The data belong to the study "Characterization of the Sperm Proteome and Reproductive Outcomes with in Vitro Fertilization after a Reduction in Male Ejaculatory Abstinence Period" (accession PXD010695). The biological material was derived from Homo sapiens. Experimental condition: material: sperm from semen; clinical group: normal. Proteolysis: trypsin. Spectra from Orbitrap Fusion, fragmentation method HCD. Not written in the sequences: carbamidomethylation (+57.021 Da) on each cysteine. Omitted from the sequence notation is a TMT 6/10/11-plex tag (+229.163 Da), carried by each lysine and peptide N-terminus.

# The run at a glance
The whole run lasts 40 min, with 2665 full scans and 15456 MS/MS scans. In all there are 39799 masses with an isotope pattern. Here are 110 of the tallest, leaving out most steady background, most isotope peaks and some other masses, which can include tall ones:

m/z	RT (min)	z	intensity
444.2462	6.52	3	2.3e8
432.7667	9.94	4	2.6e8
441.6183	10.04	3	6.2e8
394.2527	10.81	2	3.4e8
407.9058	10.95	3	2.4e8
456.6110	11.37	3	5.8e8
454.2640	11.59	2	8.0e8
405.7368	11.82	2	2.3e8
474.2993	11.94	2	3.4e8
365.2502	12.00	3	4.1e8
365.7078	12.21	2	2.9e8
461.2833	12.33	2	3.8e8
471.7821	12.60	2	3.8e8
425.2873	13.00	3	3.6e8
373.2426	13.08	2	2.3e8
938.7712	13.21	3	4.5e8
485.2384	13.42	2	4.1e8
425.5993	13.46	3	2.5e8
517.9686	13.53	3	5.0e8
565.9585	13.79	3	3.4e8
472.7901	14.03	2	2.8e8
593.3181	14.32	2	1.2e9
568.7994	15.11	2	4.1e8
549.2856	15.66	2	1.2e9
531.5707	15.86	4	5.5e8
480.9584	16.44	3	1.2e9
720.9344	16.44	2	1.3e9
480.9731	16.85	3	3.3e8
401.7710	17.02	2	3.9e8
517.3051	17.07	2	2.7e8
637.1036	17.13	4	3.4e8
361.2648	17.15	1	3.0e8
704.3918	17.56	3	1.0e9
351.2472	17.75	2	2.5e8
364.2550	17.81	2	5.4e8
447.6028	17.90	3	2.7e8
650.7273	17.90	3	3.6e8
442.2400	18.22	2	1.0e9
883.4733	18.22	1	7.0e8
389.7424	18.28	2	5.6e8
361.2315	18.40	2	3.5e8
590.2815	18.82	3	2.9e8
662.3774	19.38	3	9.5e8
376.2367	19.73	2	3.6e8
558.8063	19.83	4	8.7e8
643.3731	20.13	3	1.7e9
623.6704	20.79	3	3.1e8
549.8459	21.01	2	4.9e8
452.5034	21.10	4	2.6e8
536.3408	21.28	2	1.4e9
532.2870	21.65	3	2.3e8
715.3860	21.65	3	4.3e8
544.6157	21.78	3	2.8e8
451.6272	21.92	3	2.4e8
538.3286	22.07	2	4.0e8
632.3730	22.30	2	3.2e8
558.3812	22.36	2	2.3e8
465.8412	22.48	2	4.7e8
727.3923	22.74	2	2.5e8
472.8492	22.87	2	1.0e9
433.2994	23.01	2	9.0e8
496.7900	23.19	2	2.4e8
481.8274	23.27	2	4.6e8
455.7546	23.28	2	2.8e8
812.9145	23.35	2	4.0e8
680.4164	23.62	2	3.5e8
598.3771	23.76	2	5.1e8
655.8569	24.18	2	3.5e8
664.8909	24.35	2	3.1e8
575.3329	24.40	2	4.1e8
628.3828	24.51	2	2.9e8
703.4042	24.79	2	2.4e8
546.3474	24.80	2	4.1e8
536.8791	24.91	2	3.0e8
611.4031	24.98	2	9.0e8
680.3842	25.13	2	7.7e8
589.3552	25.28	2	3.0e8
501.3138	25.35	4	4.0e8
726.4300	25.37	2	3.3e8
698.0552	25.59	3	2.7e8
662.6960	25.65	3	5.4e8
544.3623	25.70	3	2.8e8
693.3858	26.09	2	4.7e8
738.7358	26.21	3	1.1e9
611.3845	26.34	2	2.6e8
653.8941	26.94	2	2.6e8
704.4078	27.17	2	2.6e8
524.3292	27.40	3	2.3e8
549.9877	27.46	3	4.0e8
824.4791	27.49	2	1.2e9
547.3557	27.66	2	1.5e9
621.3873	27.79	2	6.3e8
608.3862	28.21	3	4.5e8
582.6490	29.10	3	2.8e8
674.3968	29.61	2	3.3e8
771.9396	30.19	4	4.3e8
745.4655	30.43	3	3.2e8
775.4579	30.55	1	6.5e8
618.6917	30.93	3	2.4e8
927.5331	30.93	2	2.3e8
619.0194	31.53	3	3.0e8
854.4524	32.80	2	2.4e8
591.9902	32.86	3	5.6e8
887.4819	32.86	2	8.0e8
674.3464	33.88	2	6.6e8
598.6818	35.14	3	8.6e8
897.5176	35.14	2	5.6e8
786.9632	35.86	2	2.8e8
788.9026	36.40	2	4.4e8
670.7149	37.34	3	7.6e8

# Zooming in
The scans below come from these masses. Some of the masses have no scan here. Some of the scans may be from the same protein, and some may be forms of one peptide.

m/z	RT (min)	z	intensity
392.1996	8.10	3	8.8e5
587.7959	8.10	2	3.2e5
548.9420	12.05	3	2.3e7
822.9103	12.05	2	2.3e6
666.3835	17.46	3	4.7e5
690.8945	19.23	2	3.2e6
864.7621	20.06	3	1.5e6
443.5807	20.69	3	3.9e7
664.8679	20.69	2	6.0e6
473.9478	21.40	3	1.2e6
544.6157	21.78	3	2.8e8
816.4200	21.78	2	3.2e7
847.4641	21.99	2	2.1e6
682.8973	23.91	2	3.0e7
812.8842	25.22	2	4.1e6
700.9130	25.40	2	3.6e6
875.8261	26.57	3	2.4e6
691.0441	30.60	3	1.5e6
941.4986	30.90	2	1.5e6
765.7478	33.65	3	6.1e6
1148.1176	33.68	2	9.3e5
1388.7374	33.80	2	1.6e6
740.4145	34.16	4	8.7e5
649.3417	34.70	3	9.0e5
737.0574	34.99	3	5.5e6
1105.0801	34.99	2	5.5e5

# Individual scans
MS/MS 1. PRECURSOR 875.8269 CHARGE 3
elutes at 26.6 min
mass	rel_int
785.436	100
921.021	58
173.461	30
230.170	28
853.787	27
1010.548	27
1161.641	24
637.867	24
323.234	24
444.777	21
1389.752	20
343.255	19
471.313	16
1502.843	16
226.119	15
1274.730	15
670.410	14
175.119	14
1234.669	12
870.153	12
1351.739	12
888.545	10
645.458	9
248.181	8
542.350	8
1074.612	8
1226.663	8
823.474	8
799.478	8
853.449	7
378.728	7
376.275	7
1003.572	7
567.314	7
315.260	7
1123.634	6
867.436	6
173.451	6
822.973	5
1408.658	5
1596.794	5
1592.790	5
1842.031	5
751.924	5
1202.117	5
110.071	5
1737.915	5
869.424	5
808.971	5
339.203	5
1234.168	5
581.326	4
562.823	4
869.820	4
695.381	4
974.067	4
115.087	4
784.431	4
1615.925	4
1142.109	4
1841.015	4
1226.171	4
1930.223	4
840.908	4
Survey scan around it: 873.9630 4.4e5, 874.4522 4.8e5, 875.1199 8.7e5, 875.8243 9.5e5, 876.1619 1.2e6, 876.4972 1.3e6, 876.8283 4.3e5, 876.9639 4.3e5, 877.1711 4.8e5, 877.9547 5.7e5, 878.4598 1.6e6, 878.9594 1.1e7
Marked peaks:
175.119 y1 +R
645.458 y3 +KI
323.234 y3(2+)
888.545 y5 +QD
444.777 y5(2+)
1003.572 y6 +D
1074.612 y7 +A
1161.641 y8 +S
581.326 y8(2+)
1274.730 y9 +I
637.867 y9(2+)
1389.752 y10 +D
695.381 y10(2+)
1502.843 y11 +L
751.924 y11(2+)
1615.925 y12 +I
1841.015 y14 +PQ
921.021 y14(2+)
1142.109 y18(2+)
343.255 b1 +L
471.313 b2 +Q
542.350 b3 +A
670.410 b4 +Q
785.436 b5 +D
1010.548 b7 +PQ
1123.634 b8 +I
1351.739 b10 +LD
1737.915 b14
1226.171 b18(2+)
315.260 a1
869.820 p-H2O(3+)
870.153 p-NH3(3+)
226.119 int PQ
339.203 int PQI
567.314 int PQILD
230.170 whole tag
1226.663 b18(2+) isotope
1842.031 y14 isotope
ID: LQAQDPQILDISADQDKIR 99%
Protein: Dynein axonemal heavy chain 6 (DNAH6, Q9C0G6)

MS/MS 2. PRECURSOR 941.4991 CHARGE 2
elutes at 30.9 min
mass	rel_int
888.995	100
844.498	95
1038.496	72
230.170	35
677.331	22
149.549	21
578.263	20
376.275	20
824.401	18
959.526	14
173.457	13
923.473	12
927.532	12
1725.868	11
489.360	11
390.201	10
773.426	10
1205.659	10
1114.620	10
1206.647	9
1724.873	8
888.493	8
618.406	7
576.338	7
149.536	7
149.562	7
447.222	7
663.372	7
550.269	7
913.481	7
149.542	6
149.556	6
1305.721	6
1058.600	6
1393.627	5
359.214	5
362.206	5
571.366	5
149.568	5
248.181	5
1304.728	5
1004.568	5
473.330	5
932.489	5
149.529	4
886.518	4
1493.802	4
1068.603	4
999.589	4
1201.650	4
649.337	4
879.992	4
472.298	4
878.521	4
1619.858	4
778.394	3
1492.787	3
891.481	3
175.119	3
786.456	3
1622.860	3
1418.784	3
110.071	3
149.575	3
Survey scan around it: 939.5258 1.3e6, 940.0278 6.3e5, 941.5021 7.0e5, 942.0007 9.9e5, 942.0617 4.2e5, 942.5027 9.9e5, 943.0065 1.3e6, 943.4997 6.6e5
Marked peaks:
376.275 y1 +K
489.360 y2 +L
618.406 y3 +E
844.498 y5 +PE
959.526 y6 +D
1058.600 y7 +V
1205.659 y8 +F
1304.728 y9 +V
1492.787 y11 +GM
390.201 b1 +C
447.222 b2 +G
578.263 b3 +M
677.331 b4 +V
824.401 b5 +F
923.473 b6 +V
1038.496 b7 +D
1393.627 b10 +PEE
362.206 a1
550.269 a3
649.337 a4
932.489 p-H2O(2+)
230.170 whole tag
1305.721 y9 isotope
1493.802 y11 isotope
ID: CGMVFVDPEELK 99%
Protein: Dynein axonemal heavy chain 6 (DNAH6, Q9C0G6)

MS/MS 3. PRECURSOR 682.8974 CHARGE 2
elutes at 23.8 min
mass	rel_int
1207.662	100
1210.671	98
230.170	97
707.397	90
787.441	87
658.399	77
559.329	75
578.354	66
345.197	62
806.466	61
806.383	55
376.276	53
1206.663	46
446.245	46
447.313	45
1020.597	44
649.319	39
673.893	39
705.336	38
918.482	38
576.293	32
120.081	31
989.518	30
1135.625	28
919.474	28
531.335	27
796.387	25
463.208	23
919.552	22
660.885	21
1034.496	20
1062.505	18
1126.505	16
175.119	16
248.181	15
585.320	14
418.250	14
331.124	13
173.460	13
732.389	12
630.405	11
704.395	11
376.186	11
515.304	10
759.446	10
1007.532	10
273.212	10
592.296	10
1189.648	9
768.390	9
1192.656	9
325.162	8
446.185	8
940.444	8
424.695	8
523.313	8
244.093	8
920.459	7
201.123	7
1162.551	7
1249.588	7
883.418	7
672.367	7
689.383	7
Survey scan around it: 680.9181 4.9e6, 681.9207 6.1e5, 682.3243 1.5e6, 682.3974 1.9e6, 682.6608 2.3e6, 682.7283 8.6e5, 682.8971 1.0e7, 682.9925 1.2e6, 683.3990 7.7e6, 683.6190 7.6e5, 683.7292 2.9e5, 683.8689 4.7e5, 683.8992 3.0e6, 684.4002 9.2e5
Marked peaks:
376.276 y1 +K
447.313 y2 +A
578.354 y3 +M
707.397 y4 +E
806.466 y5 +V
919.552 y6 +L
1020.597 y7 +T
345.197 b1 +D
446.245 b2 +T
559.329 b3 +L
658.399 b4 +V
787.441 b5 +E
918.482 b6 +M
989.518 b7 +A
689.383 y4-H2O
418.250 a2
531.335 a3
630.405 a4
759.446 a5
673.893 p-H2O(2+)
230.170 whole tag
ID: DTLVEMAK 99%
Protein: Tektin-like protein 1 (TEKTL1, Q8IYK2)

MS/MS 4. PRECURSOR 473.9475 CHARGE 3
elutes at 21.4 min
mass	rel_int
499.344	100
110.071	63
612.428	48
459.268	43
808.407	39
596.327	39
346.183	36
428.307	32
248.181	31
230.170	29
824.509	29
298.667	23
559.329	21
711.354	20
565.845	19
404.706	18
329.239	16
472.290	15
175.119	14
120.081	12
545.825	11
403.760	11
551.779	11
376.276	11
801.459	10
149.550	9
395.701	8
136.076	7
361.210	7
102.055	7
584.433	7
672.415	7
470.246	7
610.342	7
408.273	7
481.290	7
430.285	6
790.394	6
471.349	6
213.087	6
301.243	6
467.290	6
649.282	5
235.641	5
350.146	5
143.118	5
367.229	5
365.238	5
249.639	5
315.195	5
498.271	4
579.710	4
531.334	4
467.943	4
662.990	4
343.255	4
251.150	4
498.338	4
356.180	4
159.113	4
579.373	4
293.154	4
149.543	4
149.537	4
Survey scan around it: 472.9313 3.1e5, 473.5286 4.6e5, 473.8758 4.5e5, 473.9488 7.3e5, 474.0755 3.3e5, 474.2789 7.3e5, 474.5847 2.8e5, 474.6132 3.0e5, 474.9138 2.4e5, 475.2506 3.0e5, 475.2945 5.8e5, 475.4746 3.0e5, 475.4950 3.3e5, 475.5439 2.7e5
Marked peaks:
175.119 y1 +R
346.183 y3 +GN
459.268 y4 +L
596.327 y5 +H
298.667 y5(2+)
711.354 y6 +D
356.180 y6(2+)
808.407 y7 +P
404.706 y7(2+)
329.239 b1 +V
428.307 b2 +V
499.344 b3 +A
612.428 b4 +L
824.509 b6 +PD
481.290 b7(2+) +H
790.394 y7-H2O
395.701 y7-H2O(2+)
301.243 a1
471.349 a3
584.433 a4
467.943 p-H2O(3+)
213.087 int PD
251.150 int HL
350.146 int PDH
110.071 Imm-H
230.170 whole tag
ID: VVALPDHLGNR 99%
Protein: Telomere length regulation protein TEL2 homolog (TELO2, Q9Y4R8)

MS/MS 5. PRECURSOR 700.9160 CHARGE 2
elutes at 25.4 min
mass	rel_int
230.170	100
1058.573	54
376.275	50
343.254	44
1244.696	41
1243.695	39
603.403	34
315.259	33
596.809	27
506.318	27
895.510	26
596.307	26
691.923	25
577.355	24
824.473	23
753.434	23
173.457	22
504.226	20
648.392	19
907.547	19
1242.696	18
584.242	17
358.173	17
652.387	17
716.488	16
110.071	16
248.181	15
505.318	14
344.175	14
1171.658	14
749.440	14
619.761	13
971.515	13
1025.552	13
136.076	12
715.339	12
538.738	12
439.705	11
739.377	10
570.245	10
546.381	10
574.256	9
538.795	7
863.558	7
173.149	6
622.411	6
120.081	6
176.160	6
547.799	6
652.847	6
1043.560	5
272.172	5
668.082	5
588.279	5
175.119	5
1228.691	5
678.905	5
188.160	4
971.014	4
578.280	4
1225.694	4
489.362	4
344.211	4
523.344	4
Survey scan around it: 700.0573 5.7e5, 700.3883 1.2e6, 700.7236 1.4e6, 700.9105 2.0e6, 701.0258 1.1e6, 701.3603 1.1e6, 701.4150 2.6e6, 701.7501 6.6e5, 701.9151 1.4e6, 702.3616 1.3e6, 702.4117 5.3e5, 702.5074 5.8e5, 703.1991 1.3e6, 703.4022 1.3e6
Marked peaks:
376.275 y1 +K
505.318 y2 +E
652.387 y3 +F
753.434 y4 +T
824.473 y5 +A
895.510 y6 +A
1058.573 y7 +Y
343.254 b1 +I
506.318 b2 +Y
577.355 b3 +A
648.392 b4 +A
749.440 b5 +T
1025.552 b7 +FE
315.259 a1
120.081 Imm-F
136.076 Imm-Y
230.170 whole tag
ID: IYAATFEK 99%
Protein: Dynein axonemal heavy chain 6 (DNAH6, Q9C0G6)
Probably co-isolated: TCSHYECAFLGGLK, 3+, precursor 701.03. Ions: y2 489.362, y3 546.381, b3 578.280, y4 603.403, b4 715.339, y5 716.488, y6 863.558

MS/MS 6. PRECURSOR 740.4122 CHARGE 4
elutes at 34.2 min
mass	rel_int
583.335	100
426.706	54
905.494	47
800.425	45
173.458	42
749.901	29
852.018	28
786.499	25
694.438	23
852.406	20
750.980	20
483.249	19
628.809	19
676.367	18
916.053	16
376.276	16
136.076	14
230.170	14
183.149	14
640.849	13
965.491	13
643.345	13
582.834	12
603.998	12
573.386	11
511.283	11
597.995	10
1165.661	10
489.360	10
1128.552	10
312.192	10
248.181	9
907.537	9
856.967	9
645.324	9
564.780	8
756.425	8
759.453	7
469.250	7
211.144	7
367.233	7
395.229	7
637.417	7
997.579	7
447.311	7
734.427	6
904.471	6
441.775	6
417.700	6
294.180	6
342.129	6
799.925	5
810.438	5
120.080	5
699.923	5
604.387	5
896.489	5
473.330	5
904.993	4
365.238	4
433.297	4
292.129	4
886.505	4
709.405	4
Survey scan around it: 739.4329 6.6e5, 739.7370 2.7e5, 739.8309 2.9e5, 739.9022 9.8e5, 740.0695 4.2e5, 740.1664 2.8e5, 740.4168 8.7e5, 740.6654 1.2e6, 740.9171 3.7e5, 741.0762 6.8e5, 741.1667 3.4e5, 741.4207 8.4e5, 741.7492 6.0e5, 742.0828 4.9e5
Marked peaks:
376.276 y1 +K
489.360 y2 +L
604.387 y3 +D
573.386 y6(2+) +ALK
637.417 y7(2+) +Q
694.438 y8(2+) +N
750.980 y9(2+) +L
786.499 y10(2+) +A
852.018 y11(2+) +M
916.053 y12(2+) +Q
997.579 y13(2+) +Y
511.283 b3 +GHS
852.406 b6 +PED
426.706 b6(2+)
965.491 b7 +I
483.249 b7(2+)
1128.552 b8 +Y
564.780 b8(2+)
628.809 b9(2+) +Q
907.537 y12-NH3(2+)
417.700 b6-H2O(2+)
342.129 int PED
136.076 Imm-Y
230.170 whole tag
ID: GHSPEDIYQMALNQALKDLK 99%
Protein: L-amino-acid oxidase (IL4I1, Q96RQ9)

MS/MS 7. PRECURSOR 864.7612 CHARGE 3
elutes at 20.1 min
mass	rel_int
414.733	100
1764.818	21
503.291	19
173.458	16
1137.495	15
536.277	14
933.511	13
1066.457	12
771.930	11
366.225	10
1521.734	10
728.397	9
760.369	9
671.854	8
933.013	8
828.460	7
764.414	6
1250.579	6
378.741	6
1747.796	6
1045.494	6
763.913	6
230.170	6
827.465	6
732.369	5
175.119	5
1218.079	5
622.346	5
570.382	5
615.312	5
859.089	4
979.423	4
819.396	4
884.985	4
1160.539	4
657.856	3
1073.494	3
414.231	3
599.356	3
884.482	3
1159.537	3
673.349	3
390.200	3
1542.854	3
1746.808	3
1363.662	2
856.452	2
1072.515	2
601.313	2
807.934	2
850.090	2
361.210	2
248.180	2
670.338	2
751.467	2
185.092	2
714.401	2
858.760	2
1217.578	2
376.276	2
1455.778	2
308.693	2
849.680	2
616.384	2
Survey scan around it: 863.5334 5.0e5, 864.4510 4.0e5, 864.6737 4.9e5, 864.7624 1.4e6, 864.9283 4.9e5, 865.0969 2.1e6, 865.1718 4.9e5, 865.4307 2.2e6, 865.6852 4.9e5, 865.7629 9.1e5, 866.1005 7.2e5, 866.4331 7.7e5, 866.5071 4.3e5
Marked peaks: nothing assigned
ID: none found

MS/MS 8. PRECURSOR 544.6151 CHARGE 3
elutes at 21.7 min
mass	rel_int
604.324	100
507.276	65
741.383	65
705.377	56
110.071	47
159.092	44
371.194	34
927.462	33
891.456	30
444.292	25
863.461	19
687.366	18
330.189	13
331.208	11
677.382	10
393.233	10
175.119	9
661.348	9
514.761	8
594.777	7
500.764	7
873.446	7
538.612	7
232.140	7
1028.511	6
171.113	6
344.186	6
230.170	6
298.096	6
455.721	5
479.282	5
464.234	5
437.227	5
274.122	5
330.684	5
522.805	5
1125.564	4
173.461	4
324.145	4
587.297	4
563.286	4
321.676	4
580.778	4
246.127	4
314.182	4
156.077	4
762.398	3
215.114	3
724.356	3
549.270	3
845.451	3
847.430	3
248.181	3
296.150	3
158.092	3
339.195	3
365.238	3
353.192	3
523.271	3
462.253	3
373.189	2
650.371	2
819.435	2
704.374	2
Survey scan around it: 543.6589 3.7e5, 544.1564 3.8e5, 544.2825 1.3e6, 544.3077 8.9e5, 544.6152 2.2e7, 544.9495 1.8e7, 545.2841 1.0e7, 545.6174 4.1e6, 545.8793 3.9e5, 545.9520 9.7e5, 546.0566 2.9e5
Marked peaks:
175.119 y1 +R
232.140 y2 +G
331.208 y3 +V
444.292 y4 +I
741.383 y6 +HC
371.194 y6(2+)
927.462 y7 +W
464.234 y7(2+)
1125.564 y9 +PT
563.286 y9(2+)
393.233 b1 +Y
507.276 b2 +N
604.324 b3 +P
705.377 b4 +T
891.456 b5 +W
1028.511 b6 +H
514.761 b6(2+)
594.777 b7(2+) +C
158.092 y1-NH3
215.114 y2-NH3
314.182 y3-NH3
724.356 y6-NH3
455.721 y7-NH3(2+)
587.297 b3-NH3
687.366 b4-H2O
873.446 b5-H2O
365.238 a1
479.282 a2
677.382 a4
863.461 a5
538.612 p-H2O(3+)
246.127 int CI-CO
274.122 int CI
296.150 int WH-CO
298.096 int HC
324.145 int WH
373.189 int CIV
110.071 Imm-H
159.092 Imm-W
230.170 whole tag
ID: YNPTWHCIVGR 99%
Protein: Dynein light chain 1, cytoplasmic (DYNLL1, P63167) (or a close relative)

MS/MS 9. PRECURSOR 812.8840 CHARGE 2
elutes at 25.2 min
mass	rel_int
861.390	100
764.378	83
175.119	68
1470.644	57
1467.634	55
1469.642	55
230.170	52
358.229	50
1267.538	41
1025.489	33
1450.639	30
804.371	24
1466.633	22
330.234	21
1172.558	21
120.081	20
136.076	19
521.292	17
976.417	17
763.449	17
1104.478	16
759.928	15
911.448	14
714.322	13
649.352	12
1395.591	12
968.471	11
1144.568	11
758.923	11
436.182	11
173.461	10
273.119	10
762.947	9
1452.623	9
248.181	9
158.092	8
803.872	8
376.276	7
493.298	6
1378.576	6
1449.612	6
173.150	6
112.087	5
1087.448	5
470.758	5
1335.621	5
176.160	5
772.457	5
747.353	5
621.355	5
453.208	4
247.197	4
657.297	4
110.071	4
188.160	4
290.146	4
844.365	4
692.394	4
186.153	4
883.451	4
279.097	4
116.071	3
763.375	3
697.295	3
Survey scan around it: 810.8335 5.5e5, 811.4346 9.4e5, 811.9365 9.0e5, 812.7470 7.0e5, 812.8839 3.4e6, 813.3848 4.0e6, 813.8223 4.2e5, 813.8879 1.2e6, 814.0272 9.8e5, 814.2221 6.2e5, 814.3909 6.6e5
Marked peaks:
175.119 y1 +R
290.146 y2 +D
453.208 y3 +Y
657.297 y5 +GF
714.322 y6 +G
861.390 y7 +F
976.417 y8 +D
1104.478 y9 +Q
1267.538 y10 +Y
358.229 b1 +Q
521.292 b2 +Y
649.352 b3 +Q
764.378 b4 +D
911.448 b5 +F
968.471 b6 +G
1025.489 b7 +G
1172.558 b8 +F
1335.621 b9 +Y
1450.639 b10 +D
158.092 y1-NH3
273.119 y2-NH3
436.182 y3-NH3
697.295 y6-NH3
844.365 y7-NH3
1087.448 y9-NH3
747.353 b4-NH3
330.234 a1
493.298 a2
621.355 a3
883.451 a5
1144.568 a8
803.872 p-H2O(2+)
804.371 p-NH3(2+)
279.097 int YD
112.087 Imm-R-NH3
120.081 Imm-F
136.076 Imm-Y
230.170 whole tag
ID: QYQDFGGFYDR 99%
Protein: Dynein axonemal heavy chain 6 (DNAH6, Q9C0G6)

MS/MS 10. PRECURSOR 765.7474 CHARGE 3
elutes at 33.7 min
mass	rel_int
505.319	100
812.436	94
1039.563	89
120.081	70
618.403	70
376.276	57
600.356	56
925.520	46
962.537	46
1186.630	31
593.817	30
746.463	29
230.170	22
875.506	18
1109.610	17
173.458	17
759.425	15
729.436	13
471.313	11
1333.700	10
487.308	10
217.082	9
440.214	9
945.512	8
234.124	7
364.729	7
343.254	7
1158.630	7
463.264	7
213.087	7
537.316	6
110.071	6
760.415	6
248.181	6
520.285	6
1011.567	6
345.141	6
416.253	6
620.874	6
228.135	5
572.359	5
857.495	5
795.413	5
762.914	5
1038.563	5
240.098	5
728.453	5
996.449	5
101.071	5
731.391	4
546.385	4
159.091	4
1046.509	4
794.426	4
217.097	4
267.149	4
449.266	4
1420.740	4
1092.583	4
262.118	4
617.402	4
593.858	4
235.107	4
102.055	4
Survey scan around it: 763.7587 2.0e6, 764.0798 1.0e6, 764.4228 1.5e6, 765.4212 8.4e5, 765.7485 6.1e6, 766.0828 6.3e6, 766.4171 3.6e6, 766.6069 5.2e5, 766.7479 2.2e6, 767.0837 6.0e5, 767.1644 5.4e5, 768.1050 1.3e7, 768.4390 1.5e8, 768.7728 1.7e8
Marked peaks:
376.276 y1 +K
505.319 y2 +E
618.403 y3 +L
746.463 y4 +Q
875.506 y5 +E
962.537 y6 +S
1109.610 y7 +F
343.254 b1 +L
471.313 b2 +Q
600.356 b3 +E
812.436 b5 +PD
925.520 b6 +I
1039.563 b7 +N
1186.630 b8 +F
1333.700 b9 +F
1420.740 b10 +S
487.308 y2-H2O
728.453 y4-H2O
729.436 y4-NH3
364.729 y4-H2O(2+)
857.495 y5-H2O
945.512 y6-NH3
1092.583 y7-NH3
794.426 b5-H2O
795.413 b5-NH3
572.359 a3
1011.567 a7
1158.630 a8
213.087 int PD
217.082 int SE
217.097 int FS-H2O
228.135 int IN
234.124 int NF-CO
235.107 int FS
262.118 int NF
345.141 int SEQ
440.214 int PDIN
101.071 Imm-Q
102.055 Imm-E
120.081 Imm-F
230.170 whole tag
ID: LQEPDINFFSEQLEK 99%
Protein: Dynein axonemal heavy chain 6 (DNAH6, Q9C0G6)

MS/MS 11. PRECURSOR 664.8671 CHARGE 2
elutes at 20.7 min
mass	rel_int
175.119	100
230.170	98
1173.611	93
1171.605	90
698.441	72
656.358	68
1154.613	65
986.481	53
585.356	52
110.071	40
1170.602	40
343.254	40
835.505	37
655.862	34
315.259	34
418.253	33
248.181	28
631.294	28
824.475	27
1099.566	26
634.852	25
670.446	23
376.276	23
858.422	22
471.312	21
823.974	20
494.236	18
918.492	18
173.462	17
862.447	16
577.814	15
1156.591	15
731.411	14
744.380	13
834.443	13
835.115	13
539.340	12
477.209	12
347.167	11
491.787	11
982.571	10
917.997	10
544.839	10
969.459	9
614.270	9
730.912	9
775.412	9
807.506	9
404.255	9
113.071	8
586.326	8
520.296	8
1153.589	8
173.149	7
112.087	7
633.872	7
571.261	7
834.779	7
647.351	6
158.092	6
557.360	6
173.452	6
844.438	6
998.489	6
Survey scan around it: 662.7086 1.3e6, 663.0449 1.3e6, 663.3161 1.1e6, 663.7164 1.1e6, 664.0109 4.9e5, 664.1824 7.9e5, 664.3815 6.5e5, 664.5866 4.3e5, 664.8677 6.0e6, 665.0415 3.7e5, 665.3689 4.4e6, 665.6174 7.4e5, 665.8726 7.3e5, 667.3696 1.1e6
Marked peaks:
175.119 y1 +R
347.167 y3 +GD
494.236 y4 +F
631.294 y5 +H
744.380 y6 +I
858.422 y7 +N
986.481 y8 +Q
343.254 b1 +I
471.312 b2 +Q
585.356 b3 +N
698.441 b4 +I
835.505 b5 +H
418.253 b5(2+)
982.571 b6 +F
491.787 b6(2+)
520.296 b7(2+) +G
1154.613 b8 +D
577.814 b8(2+)
158.092 y1-NH3
477.209 y4-NH3
614.270 y5-NH3
969.459 y8-NH3
315.259 a1
557.360 a3
670.446 a4
807.506 a5
655.862 p-H2O(2+)
656.358 p-NH3(2+)
110.071 Imm-H
112.087 Imm-R-NH3
230.170 whole tag
ID: IQNIHFGDR 99%
Protein: BPI fold-containing family A member 3 (BPIFA3, Q9BQP9)

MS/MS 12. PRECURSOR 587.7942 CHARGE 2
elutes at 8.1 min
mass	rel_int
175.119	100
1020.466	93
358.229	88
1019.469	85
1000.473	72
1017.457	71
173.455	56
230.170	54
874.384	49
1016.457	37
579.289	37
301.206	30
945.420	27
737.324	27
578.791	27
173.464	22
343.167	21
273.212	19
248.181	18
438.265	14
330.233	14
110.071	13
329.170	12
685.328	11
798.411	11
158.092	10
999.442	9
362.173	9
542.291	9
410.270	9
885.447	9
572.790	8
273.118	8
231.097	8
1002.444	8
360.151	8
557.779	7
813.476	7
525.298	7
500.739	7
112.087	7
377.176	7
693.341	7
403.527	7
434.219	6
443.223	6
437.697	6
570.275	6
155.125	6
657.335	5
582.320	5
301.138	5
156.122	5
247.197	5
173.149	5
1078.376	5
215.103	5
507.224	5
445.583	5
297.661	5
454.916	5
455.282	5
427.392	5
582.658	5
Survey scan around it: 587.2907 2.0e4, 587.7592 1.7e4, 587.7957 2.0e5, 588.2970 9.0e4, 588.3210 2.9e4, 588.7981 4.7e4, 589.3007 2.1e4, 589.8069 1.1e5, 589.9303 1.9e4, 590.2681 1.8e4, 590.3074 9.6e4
Marked peaks:
175.119 y1 +R
377.176 y3 +SD
737.324 y6 +SCL
874.384 y7 +H
437.697 y7(2+)
301.206 b1 +A
438.265 b2 +H
525.298 b3 +S
685.328 b4 +C
343.167 b4(2+)
798.411 b5 +L
885.447 b6 +S
443.223 b6(2+)
1000.473 b7 +D
500.739 b7(2+)
158.092 y1-NH3
273.118 y2-NH3
360.151 y3-NH3
434.219 b6-H2O(2+)
273.212 a1
410.270 a2
657.335 a4
578.791 p-H2O(2+)
110.071 Imm-H
112.087 Imm-R-NH3
230.170 whole tag
579.289 p-H2O(2+) isotope
ID: AHSCLSDR 99%
Protein: L-amino-acid oxidase (IL4I1, Q96RQ9)

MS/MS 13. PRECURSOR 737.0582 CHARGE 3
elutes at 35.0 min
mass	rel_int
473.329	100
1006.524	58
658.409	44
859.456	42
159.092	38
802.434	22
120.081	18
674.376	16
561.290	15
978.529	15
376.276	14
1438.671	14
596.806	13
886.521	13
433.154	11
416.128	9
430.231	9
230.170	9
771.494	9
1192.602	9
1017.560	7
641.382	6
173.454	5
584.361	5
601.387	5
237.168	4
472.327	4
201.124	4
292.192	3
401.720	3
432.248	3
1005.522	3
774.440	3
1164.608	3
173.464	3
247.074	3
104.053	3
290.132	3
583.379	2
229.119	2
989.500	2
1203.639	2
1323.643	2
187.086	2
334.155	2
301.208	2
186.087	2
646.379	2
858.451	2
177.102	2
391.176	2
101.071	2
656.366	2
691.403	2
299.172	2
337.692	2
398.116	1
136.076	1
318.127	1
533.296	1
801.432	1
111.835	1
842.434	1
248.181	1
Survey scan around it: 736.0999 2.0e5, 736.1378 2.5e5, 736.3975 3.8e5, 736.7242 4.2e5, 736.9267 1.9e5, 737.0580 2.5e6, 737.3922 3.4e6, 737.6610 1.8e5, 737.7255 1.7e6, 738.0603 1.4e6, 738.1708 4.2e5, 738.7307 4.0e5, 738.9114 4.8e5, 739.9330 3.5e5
Marked peaks:
376.276 y1 +K
473.329 y2 +P
237.168 y2(2+)
601.387 y3 +Q
658.409 y4 +G
771.494 y5 +I
886.521 y6 +D
1017.560 y7 +M
1203.639 y8 +W
301.208 b1 +A
432.248 b2 +M
561.290 b3 +E
674.376 b4 +L
802.434 b5 +Q
859.456 b6 +G
1006.524 b7 +F
1192.602 b8 +W
1323.643 b9 +M
1438.671 b10 +D
583.379 y3-H2O
584.361 y3-NH3
641.382 y4-NH3
656.366 b4-H2O
842.434 b6-NH3
989.500 b7-NH3
533.296 a3
646.379 a4
774.440 a5
978.529 a7
1164.608 a8
186.087 int QG
201.124 int DI-CO
229.119 int DI
247.074 int MD
290.132 int WM-CO
299.172 int LQG
318.127 int WM
334.155 int FW
391.176 int GFW
433.154 int WMD
101.071 Imm-Q
104.053 Imm-M
120.081 Imm-F
159.092 Imm-W
230.170 whole tag
ID: AMELQGFWMDIGQPK 99%
Protein: Mannose-1-phosphate guanylyltransferase catalytic subunit beta (GMPPB, Q9Y5P6)

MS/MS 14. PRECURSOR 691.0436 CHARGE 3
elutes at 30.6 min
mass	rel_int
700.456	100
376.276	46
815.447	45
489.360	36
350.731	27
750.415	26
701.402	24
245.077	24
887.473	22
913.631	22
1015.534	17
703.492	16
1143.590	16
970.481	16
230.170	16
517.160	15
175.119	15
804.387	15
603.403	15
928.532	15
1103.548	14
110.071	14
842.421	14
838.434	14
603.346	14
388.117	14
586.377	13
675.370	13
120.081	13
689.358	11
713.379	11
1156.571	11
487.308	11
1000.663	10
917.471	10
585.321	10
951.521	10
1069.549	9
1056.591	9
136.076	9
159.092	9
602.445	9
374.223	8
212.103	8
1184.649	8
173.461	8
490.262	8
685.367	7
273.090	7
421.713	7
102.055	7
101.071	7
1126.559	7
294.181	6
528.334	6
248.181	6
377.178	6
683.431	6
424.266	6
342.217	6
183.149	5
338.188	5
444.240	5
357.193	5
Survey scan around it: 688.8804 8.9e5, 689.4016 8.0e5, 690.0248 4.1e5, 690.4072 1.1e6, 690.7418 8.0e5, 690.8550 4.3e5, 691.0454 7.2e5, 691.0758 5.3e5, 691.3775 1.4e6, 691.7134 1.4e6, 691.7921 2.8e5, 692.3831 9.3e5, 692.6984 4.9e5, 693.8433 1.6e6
Marked peaks:
175.119 y1 +R
377.178 y3 +SD
490.262 y4 +L
603.346 y5 +L
750.415 y6 +F
887.473 y7 +H
444.240 y7(2+)
1015.534 y8 +Q
1143.590 y9 +Q
374.223 b2 +GS
487.308 b3 +L
586.377 b4 +V
701.402 b5 +D
815.447 b6 +N
928.532 b7 +I
1056.591 b8 +Q
1184.649 b9 +Q
1126.559 y9-NH3
685.367 p-NH3(3+)
101.071 Imm-Q
110.071 Imm-H
120.081 Imm-F
230.170 whole tag
ID: GSLVDNIQQHFLLSDR 99%
Protein: Acidic fibroblast growth factor intracellular-binding protein (FIBP, O43427)

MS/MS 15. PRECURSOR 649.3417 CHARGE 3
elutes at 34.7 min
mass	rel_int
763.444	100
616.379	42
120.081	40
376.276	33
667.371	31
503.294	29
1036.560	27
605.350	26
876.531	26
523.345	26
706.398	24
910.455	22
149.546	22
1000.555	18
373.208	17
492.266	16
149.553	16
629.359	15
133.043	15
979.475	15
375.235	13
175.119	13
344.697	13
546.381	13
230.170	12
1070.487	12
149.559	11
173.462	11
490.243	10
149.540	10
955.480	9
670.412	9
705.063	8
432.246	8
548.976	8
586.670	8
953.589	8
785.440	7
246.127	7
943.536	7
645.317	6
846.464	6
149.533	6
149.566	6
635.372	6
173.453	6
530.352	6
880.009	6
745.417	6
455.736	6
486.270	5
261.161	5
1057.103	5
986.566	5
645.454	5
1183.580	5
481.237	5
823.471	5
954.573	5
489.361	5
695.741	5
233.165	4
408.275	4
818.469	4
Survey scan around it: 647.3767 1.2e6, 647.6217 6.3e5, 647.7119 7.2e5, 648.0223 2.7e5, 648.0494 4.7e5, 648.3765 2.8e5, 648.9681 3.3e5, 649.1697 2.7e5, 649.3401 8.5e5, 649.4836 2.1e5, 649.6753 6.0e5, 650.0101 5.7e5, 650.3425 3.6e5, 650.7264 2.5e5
Marked peaks:
175.119 y1 +R
375.235 y3 +SL
503.294 y4 +Q
616.379 y5 +L
763.444 y6 +F
876.531 y7 +L
1036.560 y8 +C
492.266 b2 +DF
605.350 b3 +L
706.398 b4 +T
910.455 b6 +GM[Oxidation]
1070.487 b7 +C
1183.580 b8 +L
486.270 y4-NH3
233.165 int FL-CO
261.161 int FL
120.081 Imm-F
133.043 Imm-C(cam)
230.170 whole tag
ID: DFLTGM[Oxidation]CLFLQSLR 99%
Protein: Mannose-1-phosphate guanylyltransferase catalytic subunit beta (GMPPB, Q9Y5P6)

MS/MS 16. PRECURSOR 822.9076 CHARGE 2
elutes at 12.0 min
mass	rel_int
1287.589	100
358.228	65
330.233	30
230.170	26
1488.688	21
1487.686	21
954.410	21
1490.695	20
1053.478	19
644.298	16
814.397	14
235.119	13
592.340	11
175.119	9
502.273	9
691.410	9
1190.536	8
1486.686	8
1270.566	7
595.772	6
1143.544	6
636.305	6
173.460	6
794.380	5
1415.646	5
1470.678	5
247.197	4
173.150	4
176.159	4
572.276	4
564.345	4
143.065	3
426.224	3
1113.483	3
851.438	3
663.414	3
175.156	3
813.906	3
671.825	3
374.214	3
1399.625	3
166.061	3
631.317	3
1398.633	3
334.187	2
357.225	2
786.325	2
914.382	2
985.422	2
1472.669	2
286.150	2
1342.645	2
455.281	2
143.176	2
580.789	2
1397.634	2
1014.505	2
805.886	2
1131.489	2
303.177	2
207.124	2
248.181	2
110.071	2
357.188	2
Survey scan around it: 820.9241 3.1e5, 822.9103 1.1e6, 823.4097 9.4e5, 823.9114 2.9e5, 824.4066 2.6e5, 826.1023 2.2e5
Marked peaks:
175.119 y1 +R
303.177 y2 +Q
374.214 y3 +A
502.273 y4 +Q
631.317 y5 +E
794.380 y6 +Y
954.410 y7 +C
1053.478 y8 +V
1190.536 y9 +H
595.772 y9(2+)
1287.589 y10 +P
644.298 y10(2+)
358.228 b1 +Q
455.281 b2 +P
592.340 b3 +H
691.410 b4 +V
851.438 b5 +C
426.224 b5(2+)
1014.505 b6 +Y
1143.544 b7 +E
572.276 b7(2+)
636.305 b8(2+) +Q
1342.645 b9 +A
671.825 b9(2+)
286.150 y2-NH3
357.188 y3-NH3
1270.566 y10-NH3
330.233 a1
564.345 a3
663.414 a4
813.906 p-H2O(2+)
814.397 p-NH3(2+)
207.124 int PH-CO
235.119 int PH
334.187 int PHV
786.325 int PHVCYE
110.071 Imm-H
230.170 whole tag
ID: QPHVCYEQAQR 99%
Protein: Tektin-like protein 1 (TEKTL1, Q8IYK2)

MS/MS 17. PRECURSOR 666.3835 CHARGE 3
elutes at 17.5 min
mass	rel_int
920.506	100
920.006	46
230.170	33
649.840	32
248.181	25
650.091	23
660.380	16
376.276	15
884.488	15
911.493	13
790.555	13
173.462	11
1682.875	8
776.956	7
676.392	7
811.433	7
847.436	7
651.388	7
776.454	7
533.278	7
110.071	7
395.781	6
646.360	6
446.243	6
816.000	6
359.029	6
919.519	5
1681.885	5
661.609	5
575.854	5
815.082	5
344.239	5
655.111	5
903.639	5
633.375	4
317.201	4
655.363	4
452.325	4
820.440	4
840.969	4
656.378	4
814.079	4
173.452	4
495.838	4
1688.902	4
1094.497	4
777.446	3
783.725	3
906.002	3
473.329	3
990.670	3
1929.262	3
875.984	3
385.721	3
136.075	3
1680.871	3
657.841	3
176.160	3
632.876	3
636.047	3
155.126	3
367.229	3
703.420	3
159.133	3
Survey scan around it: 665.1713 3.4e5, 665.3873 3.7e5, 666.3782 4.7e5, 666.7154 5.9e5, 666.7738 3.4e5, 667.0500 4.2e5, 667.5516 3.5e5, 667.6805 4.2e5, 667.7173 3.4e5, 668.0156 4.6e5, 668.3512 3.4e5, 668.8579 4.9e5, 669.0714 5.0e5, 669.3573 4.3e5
Marked peaks:
376.276 y1 +K
790.555 y3 +GK
395.781 y3(2+)
903.639 y4 +I
452.325 y4(2+)
990.670 y5 +S
495.838 y5(2+)
575.854 y6(2+) +C
632.876 y7(2+) +N
676.392 y8(2+) +S
776.454 y10(2+) +SL
840.969 y11(2+) +E
317.201 b1 +S
446.243 b2 +E
533.278 b3 +S
646.360 b4 +L
847.436 b6 +SN
1094.497 b8 +CS
811.433 b11(2+) +IGK
660.380 p-H2O(3+)
230.170 whole tag
776.956 y10(2+) isotope
ID: SESLSNCSIGKK 99%
Protein: Ankyrin repeat and SAM domain-containing protein 1A (ANKS1A, Q92625)

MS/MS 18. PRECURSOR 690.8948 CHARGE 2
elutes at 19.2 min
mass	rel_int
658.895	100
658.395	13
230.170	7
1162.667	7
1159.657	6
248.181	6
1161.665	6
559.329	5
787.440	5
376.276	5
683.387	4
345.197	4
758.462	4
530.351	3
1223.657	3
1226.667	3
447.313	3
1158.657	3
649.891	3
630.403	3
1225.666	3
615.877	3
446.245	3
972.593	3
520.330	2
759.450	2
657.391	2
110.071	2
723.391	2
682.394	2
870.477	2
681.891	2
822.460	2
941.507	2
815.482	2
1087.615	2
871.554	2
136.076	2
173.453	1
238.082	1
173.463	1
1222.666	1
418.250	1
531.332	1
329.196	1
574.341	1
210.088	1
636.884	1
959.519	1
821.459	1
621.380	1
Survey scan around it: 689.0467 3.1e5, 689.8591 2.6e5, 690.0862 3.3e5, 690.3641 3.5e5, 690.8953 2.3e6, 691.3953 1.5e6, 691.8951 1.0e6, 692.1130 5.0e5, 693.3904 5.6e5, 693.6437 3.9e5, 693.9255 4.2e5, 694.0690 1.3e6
Relative to scan 3, this peptide measures about 15.99 Da heavier. Shared peaks include that scan's b1, b2, b3, b4, b5, y1 and y2. Shifted by that mass: scan 3's y4 to 723.391, y5 to 822.460.
Marked peaks:
376.276 y1 +K
447.313 y2 +A
723.391 y4 +EM[Oxidation]
822.460 y5 +V
345.197 b1 +D
446.245 b2 +T
559.329 b3 +L
658.395 b4 +V
787.440 b5 +E
530.351 y3-CH4SO
758.462 y5-CH4SO
972.593 y7-CH4SO
870.477 b6-CH4SO
418.250 a2
531.332 a3
630.403 a4
759.450 a5
658.895 p-CH4SO(2+)
681.891 p-H2O(2+)
230.170 whole tag
682.394 p-H2O(2+) isotope
ID: DTLVEM[Oxidation]AK 99%
Protein: Tektin-like protein 1 (TEKTL1, Q8IYK2)

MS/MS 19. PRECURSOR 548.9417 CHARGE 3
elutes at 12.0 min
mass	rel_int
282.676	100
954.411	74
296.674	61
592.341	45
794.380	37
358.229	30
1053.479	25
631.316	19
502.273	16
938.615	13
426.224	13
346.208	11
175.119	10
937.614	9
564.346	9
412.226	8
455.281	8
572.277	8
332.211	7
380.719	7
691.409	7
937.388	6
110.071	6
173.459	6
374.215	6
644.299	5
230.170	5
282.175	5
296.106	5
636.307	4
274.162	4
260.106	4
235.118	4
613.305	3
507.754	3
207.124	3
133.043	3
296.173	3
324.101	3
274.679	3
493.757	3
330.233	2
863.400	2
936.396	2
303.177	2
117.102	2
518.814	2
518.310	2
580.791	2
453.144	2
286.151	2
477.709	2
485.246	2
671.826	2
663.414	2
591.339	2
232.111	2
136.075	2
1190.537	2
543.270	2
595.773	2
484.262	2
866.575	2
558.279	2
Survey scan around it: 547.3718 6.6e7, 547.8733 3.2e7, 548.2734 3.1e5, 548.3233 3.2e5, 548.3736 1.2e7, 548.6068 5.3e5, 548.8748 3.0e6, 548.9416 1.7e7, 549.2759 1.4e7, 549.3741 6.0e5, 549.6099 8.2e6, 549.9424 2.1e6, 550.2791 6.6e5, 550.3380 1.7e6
The same neutral mass as scan 16, at another charge and at about the same time. Recurring here: scan 16's y4, y5, y6, y7, y8, y9, y9(2+) and y10(2+).
Marked peaks:
175.119 y1 +R
303.177 y2 +Q
374.215 y3 +A
502.273 y4 +Q
631.316 y5 +E
794.380 y6 +Y
954.411 y7 +C
477.709 y7(2+)
1053.479 y8 +V
1190.537 y9 +H
595.773 y9(2+)
644.299 y10(2+) +P
358.229 b1 +Q
455.281 b2 +P
592.341 b3 +H
296.674 b3(2+)
691.409 b4 +V
346.208 b4(2+)
426.224 b5(2+) +C
507.754 b6(2+) +Y
572.277 b7(2+) +E
636.307 b8(2+) +Q
671.826 b9(2+) +A
286.151 y2-NH3
484.262 y4-H2O
485.246 y4-NH3
613.305 y5-H2O
936.396 y7-H2O
937.388 y7-NH3
330.233 a1
564.346 a3
663.414 a4
543.270 p-NH3(3+)
207.124 int PH-CO
232.111 int VC-CO
235.118 int PH
260.106 int VC
296.106 int CY-CO
324.101 int CY
453.144 int CYE
110.071 Imm-H
133.043 Imm-C(cam)
136.075 Imm-Y
230.170 whole tag
ID: QPHVCYEQAQR 99%
Protein: Tektin-like protein 1 (TEKTL1, Q8IYK2)

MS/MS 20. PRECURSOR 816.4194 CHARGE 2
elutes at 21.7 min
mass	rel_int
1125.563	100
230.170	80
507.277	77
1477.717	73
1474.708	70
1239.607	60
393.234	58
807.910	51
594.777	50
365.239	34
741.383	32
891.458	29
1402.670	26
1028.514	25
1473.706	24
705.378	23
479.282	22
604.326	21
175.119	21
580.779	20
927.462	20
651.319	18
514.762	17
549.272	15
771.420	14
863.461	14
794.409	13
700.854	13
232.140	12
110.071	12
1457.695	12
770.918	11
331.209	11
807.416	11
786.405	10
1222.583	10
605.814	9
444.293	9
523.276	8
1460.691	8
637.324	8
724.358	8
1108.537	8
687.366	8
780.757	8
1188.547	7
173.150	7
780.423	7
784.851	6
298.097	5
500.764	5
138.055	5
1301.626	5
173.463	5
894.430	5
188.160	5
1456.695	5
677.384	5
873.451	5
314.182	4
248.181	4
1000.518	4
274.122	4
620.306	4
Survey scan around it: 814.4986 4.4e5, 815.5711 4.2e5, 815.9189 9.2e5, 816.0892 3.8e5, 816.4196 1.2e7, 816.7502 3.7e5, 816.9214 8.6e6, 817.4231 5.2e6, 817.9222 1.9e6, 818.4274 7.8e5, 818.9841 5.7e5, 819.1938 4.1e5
Same neutral mass as scan 8, in a different charge state and at about the same time. The peaks in common include scan 8's b7(2+), y1, y2, y3, y4, y6, y7 and y9.
Marked peaks:
175.119 y1 +R
232.140 y2 +G
331.209 y3 +V
444.293 y4 +I
741.383 y6 +HC
927.462 y7 +W
1125.563 y9 +PT
1239.607 y10 +N
620.306 y10(2+)
393.234 b1 +Y
507.277 b2 +N
604.326 b3 +P
705.378 b4 +T
891.458 b5 +W
1028.514 b6 +H
514.762 b6(2+)
1188.547 b7 +C
594.777 b7(2+)
1301.626 b8 +I
651.319 b8(2+)
700.854 b9(2+) +V
314.182 y3-NH3
724.358 y6-NH3
1108.537 y9-NH3
1222.583 y10-NH3
687.366 b4-H2O
873.451 b5-H2O
365.239 a1
479.282 a2
677.384 a4
863.461 a5
1000.518 a6
807.416 p-H2O(2+)
807.910 p-NH3(2+)
274.122 int CI
298.097 int HC
110.071 Imm-H
230.170 whole tag
ID: YNPTWHCIVGR 99%
Protein: Dynein light chain 1, cytoplasmic (DYNLL1, P63167) (or a close relative)

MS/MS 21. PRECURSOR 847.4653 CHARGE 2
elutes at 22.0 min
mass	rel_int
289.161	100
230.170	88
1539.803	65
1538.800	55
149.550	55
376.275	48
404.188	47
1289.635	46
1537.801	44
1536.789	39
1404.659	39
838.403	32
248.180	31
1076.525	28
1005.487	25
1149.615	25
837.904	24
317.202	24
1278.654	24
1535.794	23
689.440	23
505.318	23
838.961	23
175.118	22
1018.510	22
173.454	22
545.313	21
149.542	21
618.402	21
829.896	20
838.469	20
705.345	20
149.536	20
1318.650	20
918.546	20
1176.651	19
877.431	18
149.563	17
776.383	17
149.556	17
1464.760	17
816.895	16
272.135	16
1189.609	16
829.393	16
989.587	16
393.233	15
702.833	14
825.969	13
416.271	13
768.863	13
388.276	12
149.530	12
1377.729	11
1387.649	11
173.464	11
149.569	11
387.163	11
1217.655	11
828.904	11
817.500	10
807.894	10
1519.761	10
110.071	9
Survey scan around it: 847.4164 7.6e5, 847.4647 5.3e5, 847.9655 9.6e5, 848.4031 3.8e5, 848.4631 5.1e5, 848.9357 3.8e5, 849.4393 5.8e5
Marked peaks:
376.275 y1 +K
505.318 y2 +E
618.402 y3 +L
689.440 y4 +A
817.500 y5 +Q
918.546 y6 +T
989.587 y7 +A
1149.615 y8 +C
1278.654 y9 +E
1377.729 y10 +V
317.202 b1 +S
416.271 b2 +V
545.313 b3 +E
705.345 b4 +C
776.383 b5 +A
877.431 b6 +T
1005.487 b7 +Q
1076.525 b8 +A
1189.609 b9 +L
1318.650 b10 +E
388.276 a2
230.170 whole tag
ID: SVECATQALEK 99%
Protein: Dynein light chain 1, cytoplasmic (DYNLL1, P63167)

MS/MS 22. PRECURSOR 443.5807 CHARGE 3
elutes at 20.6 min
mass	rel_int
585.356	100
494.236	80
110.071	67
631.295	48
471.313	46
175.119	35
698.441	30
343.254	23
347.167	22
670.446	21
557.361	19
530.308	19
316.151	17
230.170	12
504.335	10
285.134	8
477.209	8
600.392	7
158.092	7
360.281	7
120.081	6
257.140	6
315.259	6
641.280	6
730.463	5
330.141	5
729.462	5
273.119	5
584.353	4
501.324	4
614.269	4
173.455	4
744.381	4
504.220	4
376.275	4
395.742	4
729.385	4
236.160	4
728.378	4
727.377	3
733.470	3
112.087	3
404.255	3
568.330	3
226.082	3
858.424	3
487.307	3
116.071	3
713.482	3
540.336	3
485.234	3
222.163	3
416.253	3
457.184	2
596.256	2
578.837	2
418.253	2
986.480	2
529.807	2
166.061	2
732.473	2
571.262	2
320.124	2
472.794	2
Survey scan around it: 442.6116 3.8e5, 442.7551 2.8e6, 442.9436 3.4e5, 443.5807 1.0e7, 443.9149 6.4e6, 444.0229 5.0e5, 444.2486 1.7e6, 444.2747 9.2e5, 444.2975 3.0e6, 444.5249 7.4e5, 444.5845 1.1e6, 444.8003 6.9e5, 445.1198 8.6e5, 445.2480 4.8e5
The same neutral mass as scan 11, in a different charge state and at about the same time. Shared peaks include scan 11's b5(2+), y1, y3, y4, y5, y6, y7 and y8.
Marked peaks:
175.119 y1 +R
347.167 y3 +GD
494.236 y4 +F
631.295 y5 +H
316.151 y5(2+)
744.381 y6 +I
858.424 y7 +N
986.480 y8 +Q
343.254 b1 +I
471.313 b2 +Q
585.356 b3 +N
698.441 b4 +I
418.253 b5(2+) +H
158.092 y1-NH3
273.119 y2-NH3
330.141 y3-NH3
477.209 y4-NH3
614.269 y5-NH3
485.234 y8-NH3(2+)
568.330 b3-NH3
315.259 a1
557.361 a3
670.446 a4
257.140 int HF-CO
285.134 int HF
320.124 int FGD
457.184 int HFGD
110.071 Imm-H
112.087 Imm-R-NH3
120.081 Imm-F
230.170 whole tag
ID: IQNIHFGDR 99%
Protein: BPI fold-containing family A member 3 (BPIFA3, Q9BQP9)

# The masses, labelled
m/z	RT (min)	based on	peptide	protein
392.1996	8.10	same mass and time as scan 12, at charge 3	AHSCLSDR	IL4I1
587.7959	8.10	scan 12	AHSCLSDR	IL4I1
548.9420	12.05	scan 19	QPHVCYEQAQR	TEKTL1
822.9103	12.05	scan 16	QPHVCYEQAQR	TEKTL1
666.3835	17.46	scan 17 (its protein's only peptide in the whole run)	SESLSNCSIGKK	ANKS1A (rests on one peptide)
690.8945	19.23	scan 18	DTLVEM[Oxidation]AK	TEKTL1
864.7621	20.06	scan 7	unlabelled	-
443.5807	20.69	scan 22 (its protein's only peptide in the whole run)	IQNIHFGDR	BPIFA3 (rests on one peptide)
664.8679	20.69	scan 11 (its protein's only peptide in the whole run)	IQNIHFGDR	BPIFA3 (rests on one peptide)
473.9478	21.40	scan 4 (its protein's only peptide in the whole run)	VVALPDHLGNR	TELO2 (rests on one peptide)
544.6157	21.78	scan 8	YNPTWHCIVGR	DYNLL1 (or a close relative)
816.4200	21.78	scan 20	YNPTWHCIVGR	DYNLL1 (or a close relative)
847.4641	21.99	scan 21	SVECATQALEK	DYNLL1
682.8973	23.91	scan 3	DTLVEMAK	TEKTL1
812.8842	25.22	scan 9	QYQDFGGFYDR	DNAH6
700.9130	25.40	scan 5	IYAATFEK	DNAH6
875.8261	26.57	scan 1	LQAQDPQILDISADQDKIR	DNAH6
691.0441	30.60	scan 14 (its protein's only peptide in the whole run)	GSLVDNIQQHFLLSDR	FIBP (rests on one peptide)
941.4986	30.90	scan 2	CGMVFVDPEELK	DNAH6
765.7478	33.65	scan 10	LQEPDINFFSEQLEK	DNAH6
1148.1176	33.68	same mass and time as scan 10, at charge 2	LQEPDINFFSEQLEK	DNAH6
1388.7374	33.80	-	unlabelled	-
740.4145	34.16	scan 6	GHSPEDIYQMALNQALKDLK	IL4I1
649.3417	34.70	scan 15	DFLTGM[Oxidation]CLFLQSLR	GMPPB
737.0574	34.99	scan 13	AMELQGFWMDIGQPK	GMPPB
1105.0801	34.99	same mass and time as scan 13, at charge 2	AMELQGFWMDIGQPK	GMPPB

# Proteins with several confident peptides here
- Scans 1, 2, 5, 9 and 10: 5 peptides of Dynein axonemal heavy chain 6 (DNAH6, Q9C0G6). These scans cover residues 613-620, 638-652, 824-842, 1893-1904 and 2185-2195 of its 4158 residues.
- Scans 3, 16, 18 and 19: 2 peptides of Tektin-like protein 1 (TEKTL1, Q8IYK2). These scans cover residues 309-316 and 469-479 of its 499 residues.
- Scans 6 and 12: 2 peptides of L-amino-acid oxidase (IL4I1, Q96RQ9). These scans cover residues 176-195 and 249-256 of its 567 residues.
- Scans 8, 20 and 21: 2 peptides of Dynein light chain 1, cytoplasmic (DYNLL1, P63167). These scans cover residues 21-31 and 50-60 of its 89 residues. 1 of the peptides could also come from a close relative.
- Scans 13 and 15: 2 peptides of Mannose-1-phosphate guanylyltransferase catalytic subunit beta (GMPPB, Q9Y5P6). These scans cover residues 209-237 of its 360 residues.